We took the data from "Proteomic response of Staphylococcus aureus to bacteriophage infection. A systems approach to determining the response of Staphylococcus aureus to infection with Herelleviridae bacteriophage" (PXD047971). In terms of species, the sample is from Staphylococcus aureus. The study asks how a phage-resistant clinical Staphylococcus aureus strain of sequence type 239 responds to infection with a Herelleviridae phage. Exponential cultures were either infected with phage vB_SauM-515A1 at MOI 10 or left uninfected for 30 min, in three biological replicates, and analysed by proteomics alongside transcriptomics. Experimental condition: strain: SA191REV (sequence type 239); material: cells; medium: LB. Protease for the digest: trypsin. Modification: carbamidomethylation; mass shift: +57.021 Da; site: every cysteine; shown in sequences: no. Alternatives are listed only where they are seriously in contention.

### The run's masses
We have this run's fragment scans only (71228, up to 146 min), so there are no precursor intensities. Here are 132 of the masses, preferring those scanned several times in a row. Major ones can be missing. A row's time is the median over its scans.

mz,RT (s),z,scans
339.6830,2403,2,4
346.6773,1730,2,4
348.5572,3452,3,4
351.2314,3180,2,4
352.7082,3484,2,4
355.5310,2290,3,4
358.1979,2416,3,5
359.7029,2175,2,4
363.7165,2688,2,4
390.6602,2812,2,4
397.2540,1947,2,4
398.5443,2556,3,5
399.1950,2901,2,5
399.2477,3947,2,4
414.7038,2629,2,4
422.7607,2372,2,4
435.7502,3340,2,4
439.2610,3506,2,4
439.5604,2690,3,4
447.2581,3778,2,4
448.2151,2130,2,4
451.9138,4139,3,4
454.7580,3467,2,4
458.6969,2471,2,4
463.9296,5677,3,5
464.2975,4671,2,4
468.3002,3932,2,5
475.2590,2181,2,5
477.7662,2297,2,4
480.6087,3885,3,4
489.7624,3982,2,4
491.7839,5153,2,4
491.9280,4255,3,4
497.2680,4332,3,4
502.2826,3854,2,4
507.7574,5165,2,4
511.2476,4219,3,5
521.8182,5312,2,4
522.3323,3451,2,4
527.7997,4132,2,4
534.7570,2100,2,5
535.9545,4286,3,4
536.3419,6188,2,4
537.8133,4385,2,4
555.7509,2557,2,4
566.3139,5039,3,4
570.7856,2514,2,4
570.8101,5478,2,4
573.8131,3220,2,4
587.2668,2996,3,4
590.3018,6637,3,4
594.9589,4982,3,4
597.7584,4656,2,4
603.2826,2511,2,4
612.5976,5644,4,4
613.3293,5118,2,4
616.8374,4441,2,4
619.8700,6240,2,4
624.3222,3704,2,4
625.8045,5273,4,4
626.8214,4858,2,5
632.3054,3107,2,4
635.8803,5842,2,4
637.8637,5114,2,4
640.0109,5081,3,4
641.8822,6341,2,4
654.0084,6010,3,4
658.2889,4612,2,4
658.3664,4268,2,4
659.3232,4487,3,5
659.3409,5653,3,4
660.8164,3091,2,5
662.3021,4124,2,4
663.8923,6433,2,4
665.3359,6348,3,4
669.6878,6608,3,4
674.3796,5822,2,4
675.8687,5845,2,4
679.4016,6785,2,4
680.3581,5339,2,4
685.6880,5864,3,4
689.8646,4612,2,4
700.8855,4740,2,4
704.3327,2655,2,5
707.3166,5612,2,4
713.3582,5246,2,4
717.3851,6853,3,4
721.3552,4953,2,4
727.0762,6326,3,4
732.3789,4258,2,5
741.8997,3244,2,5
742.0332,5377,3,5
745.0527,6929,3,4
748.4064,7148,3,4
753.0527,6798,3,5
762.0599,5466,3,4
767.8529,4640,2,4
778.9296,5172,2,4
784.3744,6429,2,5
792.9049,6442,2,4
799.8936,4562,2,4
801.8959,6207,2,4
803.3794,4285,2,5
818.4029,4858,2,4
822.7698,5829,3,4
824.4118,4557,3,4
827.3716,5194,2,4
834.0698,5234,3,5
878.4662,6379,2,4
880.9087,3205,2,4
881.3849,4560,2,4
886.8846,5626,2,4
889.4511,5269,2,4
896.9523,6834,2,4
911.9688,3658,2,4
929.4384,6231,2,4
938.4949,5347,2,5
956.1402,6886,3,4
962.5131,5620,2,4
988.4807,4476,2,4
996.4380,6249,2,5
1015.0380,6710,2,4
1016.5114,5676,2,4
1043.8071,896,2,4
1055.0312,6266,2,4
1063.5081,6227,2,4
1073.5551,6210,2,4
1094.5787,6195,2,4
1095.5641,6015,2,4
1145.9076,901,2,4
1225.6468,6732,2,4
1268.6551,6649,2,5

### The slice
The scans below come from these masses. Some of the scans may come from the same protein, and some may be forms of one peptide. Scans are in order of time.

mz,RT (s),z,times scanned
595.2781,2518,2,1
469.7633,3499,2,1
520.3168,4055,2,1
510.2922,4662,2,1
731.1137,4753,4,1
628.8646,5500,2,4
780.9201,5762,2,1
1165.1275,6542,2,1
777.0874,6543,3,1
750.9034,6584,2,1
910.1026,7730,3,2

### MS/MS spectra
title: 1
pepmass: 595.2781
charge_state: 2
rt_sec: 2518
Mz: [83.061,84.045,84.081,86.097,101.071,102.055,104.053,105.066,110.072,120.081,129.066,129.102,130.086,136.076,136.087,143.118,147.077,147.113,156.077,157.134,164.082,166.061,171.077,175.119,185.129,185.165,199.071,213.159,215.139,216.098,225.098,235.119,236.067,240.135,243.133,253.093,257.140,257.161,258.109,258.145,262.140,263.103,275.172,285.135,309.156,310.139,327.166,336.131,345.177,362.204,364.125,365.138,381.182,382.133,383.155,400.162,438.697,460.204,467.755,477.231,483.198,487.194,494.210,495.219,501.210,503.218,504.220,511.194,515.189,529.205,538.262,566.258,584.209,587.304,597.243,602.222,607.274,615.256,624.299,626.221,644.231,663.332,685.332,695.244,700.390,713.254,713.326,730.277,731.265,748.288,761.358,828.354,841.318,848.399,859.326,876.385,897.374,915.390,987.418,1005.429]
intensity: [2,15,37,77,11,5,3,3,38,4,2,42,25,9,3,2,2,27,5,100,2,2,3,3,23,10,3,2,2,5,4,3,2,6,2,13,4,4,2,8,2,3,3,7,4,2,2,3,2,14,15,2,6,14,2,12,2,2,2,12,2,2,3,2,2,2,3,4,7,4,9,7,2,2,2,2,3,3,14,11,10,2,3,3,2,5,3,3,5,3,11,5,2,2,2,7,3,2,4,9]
Match: AIEDHFDSQK
P(correct): 99%
From: UTP--glucose-1-phosphate uridylyltransferase (gtaB, Q99RD4)
Fragment matches: 147.113 is y_1, 275.172 is y_2, 362.204 is y_3, 477.231 is y_4, 624.299 is y_5, 761.358 is y_6, 381.182 is y_6^2+, 876.385 is y_7, 438.697 is y_7^2+, 1005.429 is y_8, 503.218 is y_8^2+, 185.129 is b_2, 566.258 is b_5, 713.326 is b_6, 828.354 is b_7, 915.390 is b_8, 129.102 is y_1-H2O, 130.086 is y_1-NH3, 257.161 is y_2-H2O, 258.145 is y_2-NH3, 345.177 is y_3-NH3, 460.204 is y_4-NH3, 607.274 is y_5-NH3, 987.418 is y_8-H2O, 494.210 is y_8-H2O^2+, 897.374 is b_8-H2O, 157.134 is a_2, 538.262 is a_5, 685.332 is a_6, 215.139 is internal IE-CO, 216.098 is internal SQ, 225.098 is internal DH-CO, 243.133 is internal IE, 253.093 is internal DH, 257.140 is internal HF-CO, 263.103 is internal FD, 285.135 is internal HF, 364.125 is internal EDH-H2O, 382.133 is internal EDH, 400.162 is internal DHF, 487.194 is internal HFDS, 495.219 is internal IEDH, 515.189 is internal DHFD, 529.205 is internal EDHF, 84.045 is imm E-H2O, 84.081 is imm K-NH3, 86.097 is imm L/I, 101.071 is imm Q, 102.055 is imm E, 110.072 is imm H, 120.081 is imm F

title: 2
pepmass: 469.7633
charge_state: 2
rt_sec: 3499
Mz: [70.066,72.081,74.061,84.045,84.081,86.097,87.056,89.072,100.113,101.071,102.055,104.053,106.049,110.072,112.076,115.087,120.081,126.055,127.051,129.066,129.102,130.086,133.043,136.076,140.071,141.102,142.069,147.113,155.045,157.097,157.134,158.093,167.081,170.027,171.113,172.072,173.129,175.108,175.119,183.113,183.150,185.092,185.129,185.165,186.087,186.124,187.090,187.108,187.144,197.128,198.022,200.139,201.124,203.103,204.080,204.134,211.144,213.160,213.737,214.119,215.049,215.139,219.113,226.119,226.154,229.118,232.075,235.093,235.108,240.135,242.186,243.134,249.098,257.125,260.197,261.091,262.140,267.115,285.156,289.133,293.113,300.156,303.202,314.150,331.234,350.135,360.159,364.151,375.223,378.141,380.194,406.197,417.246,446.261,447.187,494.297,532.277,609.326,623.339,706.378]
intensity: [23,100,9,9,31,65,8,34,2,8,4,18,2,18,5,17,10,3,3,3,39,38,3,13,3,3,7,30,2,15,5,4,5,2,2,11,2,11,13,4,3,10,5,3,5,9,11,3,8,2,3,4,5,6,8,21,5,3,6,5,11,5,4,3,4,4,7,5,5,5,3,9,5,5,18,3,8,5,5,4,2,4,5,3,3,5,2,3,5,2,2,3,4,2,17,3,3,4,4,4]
Match: TTIEYALK
P(correct): 99%
From: UTP--glucose-1-phosphate uridylyltransferase (gtaB, Q99RD4)
Fragment matches: 147.113 is y_1, 260.197 is y_2, 331.234 is y_3, 494.297 is y_4, 623.339 is y_5, 203.103 is b_2, 129.102 is y_1-H2O, 130.086 is y_1-NH3, 242.186 is y_2-H2O, 185.092 is b_2-H2O, 74.061 is a_1, 175.108 is a_2, 364.151 is internal EYA, 406.197 is internal IEY, 84.045 is imm E-H2O, 84.081 is imm K-NH3, 86.097 is imm L/I, 102.055 is imm E, 136.076 is imm Y

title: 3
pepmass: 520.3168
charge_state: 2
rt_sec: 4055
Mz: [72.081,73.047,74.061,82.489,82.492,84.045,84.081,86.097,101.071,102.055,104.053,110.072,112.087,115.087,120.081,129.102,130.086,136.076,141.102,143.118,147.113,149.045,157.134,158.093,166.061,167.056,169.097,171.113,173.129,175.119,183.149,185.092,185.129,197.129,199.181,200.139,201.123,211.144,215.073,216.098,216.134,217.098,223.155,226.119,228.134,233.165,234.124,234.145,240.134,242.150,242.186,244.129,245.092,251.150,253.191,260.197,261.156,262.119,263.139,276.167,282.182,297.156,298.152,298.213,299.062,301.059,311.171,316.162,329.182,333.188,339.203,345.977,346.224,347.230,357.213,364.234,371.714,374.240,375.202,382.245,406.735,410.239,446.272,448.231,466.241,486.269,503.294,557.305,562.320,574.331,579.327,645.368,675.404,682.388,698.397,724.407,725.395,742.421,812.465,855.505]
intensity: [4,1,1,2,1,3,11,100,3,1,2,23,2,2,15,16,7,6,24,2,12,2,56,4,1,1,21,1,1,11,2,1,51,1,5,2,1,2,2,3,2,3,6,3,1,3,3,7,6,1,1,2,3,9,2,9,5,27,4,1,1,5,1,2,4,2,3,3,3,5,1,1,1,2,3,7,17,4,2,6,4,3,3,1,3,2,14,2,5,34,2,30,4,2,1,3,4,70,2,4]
Match: AIIPAAGLGTR
P(correct): 99%
From: UTP--glucose-1-phosphate uridylyltransferase (gtaB, Q99RD4)
Fragment matches: 175.119 is y_1, 276.167 is y_2, 333.188 is y_3, 446.272 is y_4, 503.294 is y_5, 574.331 is y_6, 645.368 is y_7, 742.421 is y_8, 371.714 is y_8^2+, 855.505 is y_9, 185.129 is b_2, 298.213 is b_3, 158.093 is y_1-NH3, 316.162 is y_3-NH3, 486.269 is y_5-NH3, 557.305 is y_6-NH3, 724.407 is y_8-H2O, 725.395 is y_8-NH3, 157.134 is a_2, 141.102 is internal PA-CO, 143.118 is internal GL-CO, 169.097 is internal PA, 171.113 is internal GL, 183.149 is internal IP-CO, 211.144 is internal IP, 228.134 is internal GLG, 240.134 is internal PAA, 242.150 is internal AGL, 282.182 is internal IPA, 297.156 is internal PAAG, 329.182 is internal GLGT, 410.239 is internal PAAGL, 74.061 is imm T, 86.097 is imm L/I, 112.087 is imm R-NH3

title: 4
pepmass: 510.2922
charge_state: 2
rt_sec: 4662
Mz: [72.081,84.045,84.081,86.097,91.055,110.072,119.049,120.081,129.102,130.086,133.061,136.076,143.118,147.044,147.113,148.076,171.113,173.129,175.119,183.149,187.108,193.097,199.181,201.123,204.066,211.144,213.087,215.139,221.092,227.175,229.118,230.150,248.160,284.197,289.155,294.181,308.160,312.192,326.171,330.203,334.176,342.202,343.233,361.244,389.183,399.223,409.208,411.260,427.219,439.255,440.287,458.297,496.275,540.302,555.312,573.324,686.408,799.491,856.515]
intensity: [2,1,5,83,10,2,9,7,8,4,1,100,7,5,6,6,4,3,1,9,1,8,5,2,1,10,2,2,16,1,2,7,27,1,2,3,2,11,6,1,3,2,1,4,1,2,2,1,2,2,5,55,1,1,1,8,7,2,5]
Match: YGIIDPLTK
P(correct): 99%
From: UTP--glucose-1-phosphate uridylyltransferase (gtaB, Q99RD4)
Fragment matches: 147.113 is y_1, 248.160 is y_2, 361.244 is y_3, 458.297 is y_4, 573.324 is y_5, 686.408 is y_6, 799.491 is y_7, 856.515 is y_8, 221.092 is b_2, 334.176 is b_3, 129.102 is y_1-H2O, 130.086 is y_1-NH3, 230.150 is y_2-H2O, 343.233 is y_3-H2O, 440.287 is y_4-H2O, 555.312 is y_5-H2O, 193.097 is a_2, 143.118 is internal GI-CO, 171.113 is internal GI, 183.149 is internal PL-CO, 199.181 is internal II-CO, 201.123 is internal ID-CO, 211.144 is internal PL, 213.087 is internal DP, 215.139 is internal LT, 227.175 is internal II, 229.118 is internal ID, 284.197 is internal GII, 294.181 is internal PLT-H2O, 312.192 is internal PLT, 326.171 is internal IDP, 342.202 is internal IID, 399.223 is internal GIID, 427.219 is internal DPLT, 439.255 is internal IIDP, 84.081 is imm K-NH3, 86.097 is imm L/I, 136.076 is imm Y

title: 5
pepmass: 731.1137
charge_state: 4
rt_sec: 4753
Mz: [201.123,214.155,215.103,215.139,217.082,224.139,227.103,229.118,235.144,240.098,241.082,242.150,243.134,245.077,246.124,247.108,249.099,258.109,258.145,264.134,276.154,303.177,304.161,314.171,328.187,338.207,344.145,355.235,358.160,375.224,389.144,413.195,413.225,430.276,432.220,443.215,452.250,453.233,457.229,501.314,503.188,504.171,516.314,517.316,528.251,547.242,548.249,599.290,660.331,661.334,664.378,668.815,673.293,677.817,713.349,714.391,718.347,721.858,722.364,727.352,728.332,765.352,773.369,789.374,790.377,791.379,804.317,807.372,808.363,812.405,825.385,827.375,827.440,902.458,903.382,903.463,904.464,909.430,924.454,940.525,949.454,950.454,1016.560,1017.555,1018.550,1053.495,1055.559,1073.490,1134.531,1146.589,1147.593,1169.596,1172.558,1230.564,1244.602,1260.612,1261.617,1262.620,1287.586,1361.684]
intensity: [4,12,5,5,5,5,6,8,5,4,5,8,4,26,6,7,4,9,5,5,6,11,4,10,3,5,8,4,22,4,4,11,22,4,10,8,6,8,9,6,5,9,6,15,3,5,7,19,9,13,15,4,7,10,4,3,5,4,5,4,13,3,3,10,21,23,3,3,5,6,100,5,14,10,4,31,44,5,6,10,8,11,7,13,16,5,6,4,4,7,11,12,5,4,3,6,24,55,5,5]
Match: QLIDVYEETGHSVIGVQEVPEADTHR
P(correct): 90%
From: UTP--glucose-1-phosphate uridylyltransferase (gtaB, Q99RD4)
Fragment matches: 413.225 is y_3, 528.251 is y_4, 599.290 is y_5, 728.332 is y_6, 825.385 is y_7, 413.195 is y_7^2+, 924.454 is y_8, 1053.495 is y_9, 242.150 is b_2, 355.235 is b_3, 807.372 is y_7-H2O, 808.363 is y_7-NH3, 1262.620 is y_11-H2O, 224.139 is b_2-H2O, 338.207 is b_3-NH3, 452.250 is b_4-H2O, 453.233 is b_4-NH3, 677.817 is b_12-H2O^2+, 727.352 is b_13-H2O^2+, 812.405 is b_15-H2O^2+, 214.155 is a_2, 328.187 is internal IDV

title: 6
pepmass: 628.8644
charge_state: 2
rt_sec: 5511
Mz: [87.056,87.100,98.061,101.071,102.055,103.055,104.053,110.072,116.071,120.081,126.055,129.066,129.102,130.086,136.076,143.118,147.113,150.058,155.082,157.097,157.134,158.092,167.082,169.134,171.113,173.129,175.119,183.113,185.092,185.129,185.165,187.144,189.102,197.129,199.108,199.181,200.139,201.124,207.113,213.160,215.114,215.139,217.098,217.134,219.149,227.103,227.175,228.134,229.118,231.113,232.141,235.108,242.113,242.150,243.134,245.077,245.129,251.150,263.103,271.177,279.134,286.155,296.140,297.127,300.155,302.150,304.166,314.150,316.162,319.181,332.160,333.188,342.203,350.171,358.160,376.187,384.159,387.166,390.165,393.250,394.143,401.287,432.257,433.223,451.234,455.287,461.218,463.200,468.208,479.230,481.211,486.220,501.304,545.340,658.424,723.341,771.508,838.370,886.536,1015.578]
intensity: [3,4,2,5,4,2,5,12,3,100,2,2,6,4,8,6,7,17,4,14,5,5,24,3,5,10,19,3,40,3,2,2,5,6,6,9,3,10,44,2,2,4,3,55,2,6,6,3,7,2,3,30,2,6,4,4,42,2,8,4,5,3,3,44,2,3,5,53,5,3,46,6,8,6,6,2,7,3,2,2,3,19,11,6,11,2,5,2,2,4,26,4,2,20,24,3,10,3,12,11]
Match: AGIEDIIIVTGR
P(correct): 90%
From: UTP--glucose-1-phosphate uridylyltransferase (gtaB, Q99RD4)
Fragment matches: 175.119 is y_1, 232.141 is y_2, 333.188 is y_3, 432.257 is y_4, 545.340 is y_5, 658.424 is y_6, 771.508 is y_7, 886.536 is y_8, 1015.578 is y_9, 129.066 is b_2, 242.150 is b_3, 486.220 is b_5, 158.092 is y_1-NH3, 215.114 is y_2-NH3, 316.162 is y_3-NH3, 468.208 is b_5-H2O, 101.071 is a_2, 102.055 is imm E

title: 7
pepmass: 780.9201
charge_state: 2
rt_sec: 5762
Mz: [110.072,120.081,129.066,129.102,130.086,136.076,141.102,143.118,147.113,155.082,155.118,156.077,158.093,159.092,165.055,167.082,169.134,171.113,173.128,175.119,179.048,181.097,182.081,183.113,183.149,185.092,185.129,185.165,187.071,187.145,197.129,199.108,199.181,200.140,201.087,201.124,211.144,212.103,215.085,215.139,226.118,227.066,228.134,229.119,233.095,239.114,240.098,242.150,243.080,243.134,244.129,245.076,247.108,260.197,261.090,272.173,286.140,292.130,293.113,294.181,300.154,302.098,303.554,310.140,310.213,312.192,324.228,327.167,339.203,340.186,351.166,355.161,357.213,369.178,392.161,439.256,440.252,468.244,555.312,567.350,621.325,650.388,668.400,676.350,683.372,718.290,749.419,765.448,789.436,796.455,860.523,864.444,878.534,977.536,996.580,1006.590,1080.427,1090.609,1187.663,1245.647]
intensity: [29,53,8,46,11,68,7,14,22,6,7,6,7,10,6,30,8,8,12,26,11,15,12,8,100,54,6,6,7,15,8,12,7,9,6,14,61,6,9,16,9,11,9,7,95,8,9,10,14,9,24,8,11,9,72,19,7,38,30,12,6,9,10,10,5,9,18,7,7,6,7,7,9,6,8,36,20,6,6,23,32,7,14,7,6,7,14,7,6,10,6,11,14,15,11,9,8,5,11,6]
Match: EMLPILDKPTIQY
P(correct): 99%
From: UTP--glucose-1-phosphate uridylyltransferase (gtaB, Q99RD4)
Fragment matches: 182.081 is y_1, 310.140 is y_2, 621.325 is y_5, 749.419 is y_6, 864.444 is y_7, 977.536 is y_8, 1090.609 is y_9, 1187.663 is y_10, 261.090 is b_2, 292.130 is y_2-H2O, 293.113 is y_2-NH3, 243.080 is b_2-H2O, 233.095 is a_2, 294.181 is internal PTI-H2O, 312.192 is internal PTI, 324.228 is internal LPI, 357.213 is internal LDK, 439.256 is internal PILD, 440.252 is internal PTIQ, 567.350 is internal PILDK, 136.076 is imm Y

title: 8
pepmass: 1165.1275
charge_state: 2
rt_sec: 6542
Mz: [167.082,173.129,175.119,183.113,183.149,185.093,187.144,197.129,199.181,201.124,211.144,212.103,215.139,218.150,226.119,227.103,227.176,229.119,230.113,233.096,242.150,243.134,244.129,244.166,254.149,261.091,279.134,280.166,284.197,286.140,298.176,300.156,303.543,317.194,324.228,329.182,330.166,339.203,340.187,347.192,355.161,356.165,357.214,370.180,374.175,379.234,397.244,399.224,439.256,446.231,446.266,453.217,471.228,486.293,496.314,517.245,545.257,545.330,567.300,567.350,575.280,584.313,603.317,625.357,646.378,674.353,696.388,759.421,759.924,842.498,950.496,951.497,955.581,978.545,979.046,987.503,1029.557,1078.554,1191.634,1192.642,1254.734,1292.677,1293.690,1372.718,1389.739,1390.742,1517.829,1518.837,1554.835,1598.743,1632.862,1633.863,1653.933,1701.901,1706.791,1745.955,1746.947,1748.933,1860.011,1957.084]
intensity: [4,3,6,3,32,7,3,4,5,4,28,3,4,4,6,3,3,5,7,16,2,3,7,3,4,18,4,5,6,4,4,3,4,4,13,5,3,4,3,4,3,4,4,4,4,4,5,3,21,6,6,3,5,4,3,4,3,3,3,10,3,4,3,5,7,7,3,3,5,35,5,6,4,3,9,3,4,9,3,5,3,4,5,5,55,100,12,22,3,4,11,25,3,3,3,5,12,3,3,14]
Relative to scan 7, the neutral mass is about 768.41 Da heavier. The peaks in common include that scan's b_2. Moved by the same mass: scan 7's y_1 to 950.496 (y_8 here), y_2 to 1078.554 (y_9 here), y_5 to 1389.739 (y_12 here), y_6 to 1517.829 (y_13 here), y_7 to 1632.862 (y_14 here).
Match: EMLPILDKPTIQYIVEEAAR
P(correct): 99%
From: UTP--glucose-1-phosphate uridylyltransferase (gtaB, Q99RD4)
Fragment matches: 175.119 is y_1, 317.194 is y_3, 446.231 is y_4, 575.280 is y_5, 674.353 is y_6, 950.496 is y_8, 1078.554 is y_9, 1191.634 is y_10, 1292.677 is y_11, 1389.739 is y_12, 1517.829 is y_13, 759.421 is y_13^2+, 1632.862 is y_14, 1745.955 is y_15, 978.545 is y_17^2+, 261.091 is b_2, 374.175 is b_3, 471.228 is b_4, 584.313 is b_5, 1372.718 is y_12-NH3, 356.165 is b_3-H2O, 453.217 is b_4-H2O, 233.096 is a_2, 324.228 is internal LPI, 357.214 is internal LDK, 439.256 is internal PILD, 567.350 is internal PILDK, 603.317 is internal PTIQY, 759.924 is y_13^2+ M+1, 951.497 is y_8 M+1, 1293.690 is y_11 M+1, 1518.837 is y_13 M+1

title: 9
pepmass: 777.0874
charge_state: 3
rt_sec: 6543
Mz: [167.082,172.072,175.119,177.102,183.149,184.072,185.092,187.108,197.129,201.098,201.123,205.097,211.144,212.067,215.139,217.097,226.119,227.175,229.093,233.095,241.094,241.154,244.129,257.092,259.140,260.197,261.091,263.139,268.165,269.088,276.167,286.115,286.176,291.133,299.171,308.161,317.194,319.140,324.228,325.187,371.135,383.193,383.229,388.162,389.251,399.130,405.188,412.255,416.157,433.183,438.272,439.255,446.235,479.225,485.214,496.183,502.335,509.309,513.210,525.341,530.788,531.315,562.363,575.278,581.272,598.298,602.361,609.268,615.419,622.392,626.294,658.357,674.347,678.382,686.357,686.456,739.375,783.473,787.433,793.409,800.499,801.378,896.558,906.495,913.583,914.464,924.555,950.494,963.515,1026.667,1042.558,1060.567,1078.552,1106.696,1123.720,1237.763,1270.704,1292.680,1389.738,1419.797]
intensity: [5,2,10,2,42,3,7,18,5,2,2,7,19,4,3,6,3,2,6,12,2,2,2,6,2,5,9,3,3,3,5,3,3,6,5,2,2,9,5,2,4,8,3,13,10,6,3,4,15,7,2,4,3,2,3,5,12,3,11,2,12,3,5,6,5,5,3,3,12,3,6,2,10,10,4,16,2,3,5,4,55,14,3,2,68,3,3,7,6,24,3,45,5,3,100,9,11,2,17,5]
The same neutral mass as scan 8, at another charge and at about the same time. The peaks in common include that scan's y_3, y_4, y_5, y_6, y_8, y_9, y_11 and y_12.
Match: EMLPILDKPTIQYIVEEAAR
P(correct): 90%
From: UTP--glucose-1-phosphate uridylyltransferase (gtaB, Q99RD4)
Fragment matches: 175.119 is y_1, 317.194 is y_3, 446.235 is y_4, 575.278 is y_5, 674.347 is y_6, 787.433 is y_7, 950.494 is y_8, 1078.552 is y_9, 1292.680 is y_11, 1389.738 is y_12, 261.091 is b_2, 1042.558 is b_18^2+, 233.095 is a_2

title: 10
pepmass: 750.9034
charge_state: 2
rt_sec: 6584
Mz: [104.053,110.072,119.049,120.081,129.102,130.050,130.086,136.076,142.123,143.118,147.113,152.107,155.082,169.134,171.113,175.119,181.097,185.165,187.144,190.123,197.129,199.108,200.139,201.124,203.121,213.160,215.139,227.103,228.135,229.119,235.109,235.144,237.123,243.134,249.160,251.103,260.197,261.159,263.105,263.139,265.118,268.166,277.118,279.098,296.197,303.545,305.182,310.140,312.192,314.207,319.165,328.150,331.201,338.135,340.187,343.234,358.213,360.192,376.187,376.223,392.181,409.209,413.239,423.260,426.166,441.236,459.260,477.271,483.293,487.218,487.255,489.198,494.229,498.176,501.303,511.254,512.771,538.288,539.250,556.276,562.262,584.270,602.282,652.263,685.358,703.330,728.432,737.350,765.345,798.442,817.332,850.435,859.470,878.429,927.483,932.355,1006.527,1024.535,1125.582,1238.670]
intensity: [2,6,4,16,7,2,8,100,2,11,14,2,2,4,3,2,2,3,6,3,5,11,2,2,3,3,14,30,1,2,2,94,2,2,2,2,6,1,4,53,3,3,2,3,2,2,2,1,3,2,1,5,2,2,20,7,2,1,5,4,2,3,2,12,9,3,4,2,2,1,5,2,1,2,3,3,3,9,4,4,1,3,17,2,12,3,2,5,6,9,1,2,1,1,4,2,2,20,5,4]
Match: YVLTPEIFDYLK
P(correct): 99%
From: UTP--glucose-1-phosphate uridylyltransferase (gtaB, Q99RD4)
Fragment matches: 147.113 is y_1, 260.197 is y_2, 423.260 is y_3, 538.288 is y_4, 685.358 is y_5, 798.442 is y_6, 927.483 is y_7, 1024.535 is y_8, 512.771 is y_8^2+, 1125.582 is y_9, 1238.670 is y_10, 263.139 is b_2, 376.223 is b_3, 477.271 is b_4, 129.102 is y_1-H2O, 130.086 is y_1-NH3, 1006.527 is y_8-H2O, 358.213 is b_3-H2O, 459.260 is b_4-H2O, 235.144 is a_2, 171.113 is internal TP-CO, 181.097 is internal TP-H2O, 185.165 is internal VL-CO, 187.144 is internal LT-CO, 197.129 is internal LT-H2O, 199.108 is internal TP, 213.160 is internal VL, 215.139 is internal LT, 227.103 is internal PE, 235.109 is internal FD-CO, 243.134 is internal EI, 251.103 is internal DY-CO, 261.159 is internal IF, 263.105 is internal FD, 279.098 is internal DY, 296.197 is internal VLT-H2O, 310.140 is internal TPE-H2O, 312.192 is internal LTP, 314.207 is internal VLT, 328.150 is internal TPE, 340.187 is internal PEI, 376.187 is internal IFD, 392.181 is internal DYL, 426.166 is internal FDY, 441.236 is internal LTPE, 487.255 is internal PEIF, 539.250 is internal IFDY, 602.282 is internal PEIFD, 765.345 is internal PEIFDY, 120.081 is imm F, 136.076 is imm Y

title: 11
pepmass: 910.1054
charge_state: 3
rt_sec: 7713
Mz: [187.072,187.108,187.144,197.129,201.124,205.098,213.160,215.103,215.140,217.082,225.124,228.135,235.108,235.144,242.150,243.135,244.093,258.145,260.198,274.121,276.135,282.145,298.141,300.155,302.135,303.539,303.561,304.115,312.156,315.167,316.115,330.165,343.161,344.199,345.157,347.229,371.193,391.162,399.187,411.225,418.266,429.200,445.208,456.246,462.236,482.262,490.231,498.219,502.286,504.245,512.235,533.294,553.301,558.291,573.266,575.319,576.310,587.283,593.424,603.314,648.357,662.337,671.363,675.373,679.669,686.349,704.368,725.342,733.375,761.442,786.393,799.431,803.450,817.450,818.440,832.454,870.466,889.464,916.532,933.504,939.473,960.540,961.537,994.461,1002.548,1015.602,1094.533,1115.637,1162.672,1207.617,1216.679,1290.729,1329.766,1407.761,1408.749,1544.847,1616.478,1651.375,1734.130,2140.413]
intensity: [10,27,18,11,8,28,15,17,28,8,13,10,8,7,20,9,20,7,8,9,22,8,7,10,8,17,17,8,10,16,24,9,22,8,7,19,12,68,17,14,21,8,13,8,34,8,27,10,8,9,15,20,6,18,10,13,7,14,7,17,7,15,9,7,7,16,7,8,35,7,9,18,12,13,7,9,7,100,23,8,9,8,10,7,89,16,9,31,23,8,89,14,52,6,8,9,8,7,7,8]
Match: no peptide assigned
Part of the spectrum fits: FGADVITILGVAEDASIK, 2+, precursor 910.00. Ions: 205.098 is b_2, 260.198 is y_2, 276.135 is b_3, 347.229 is y_3, 391.162 is b_4, 418.266 is y_4, 490.231 is b_5, 533.294 is y_5, 603.314 is b_6, 662.337 is y_6, 733.375 is y_7, 817.450 is b_8, 889.464 is y_9, 1002.548 is y_10, 1115.637 is y_11, 1216.679 is y_12, 1329.766 is y_13

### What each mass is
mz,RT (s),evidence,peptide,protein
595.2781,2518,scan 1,AIEDHFDSQK,gtaB
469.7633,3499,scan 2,TTIEYALK,gtaB
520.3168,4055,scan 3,AIIPAAGLGTR,gtaB
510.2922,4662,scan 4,YGIIDPLTK,gtaB
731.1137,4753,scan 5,QLIDVYEETGHSVIGVQEVPEADTHR,gtaB
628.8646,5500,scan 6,AGIEDIIIVTGR,gtaB
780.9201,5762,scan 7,EMLPILDKPTIQY,gtaB
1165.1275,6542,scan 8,EMLPILDKPTIQYIVEEAAR,gtaB
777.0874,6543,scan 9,EMLPILDKPTIQYIVEEAAR,gtaB
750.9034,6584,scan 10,YVLTPEIFDYLK,gtaB
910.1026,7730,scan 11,unknown,-

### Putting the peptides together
- Scans 1, 2, 3, 4, 5, 6, 7, 8, 9 and 10: 9 peptides of UTP--glucose-1-phosphate uridylyltransferase (gtaB, Q99RD4). These scans cover residues 7-17, 28-59, 63-72, 144-178, 207-218 and 264-271 of its 288 residues.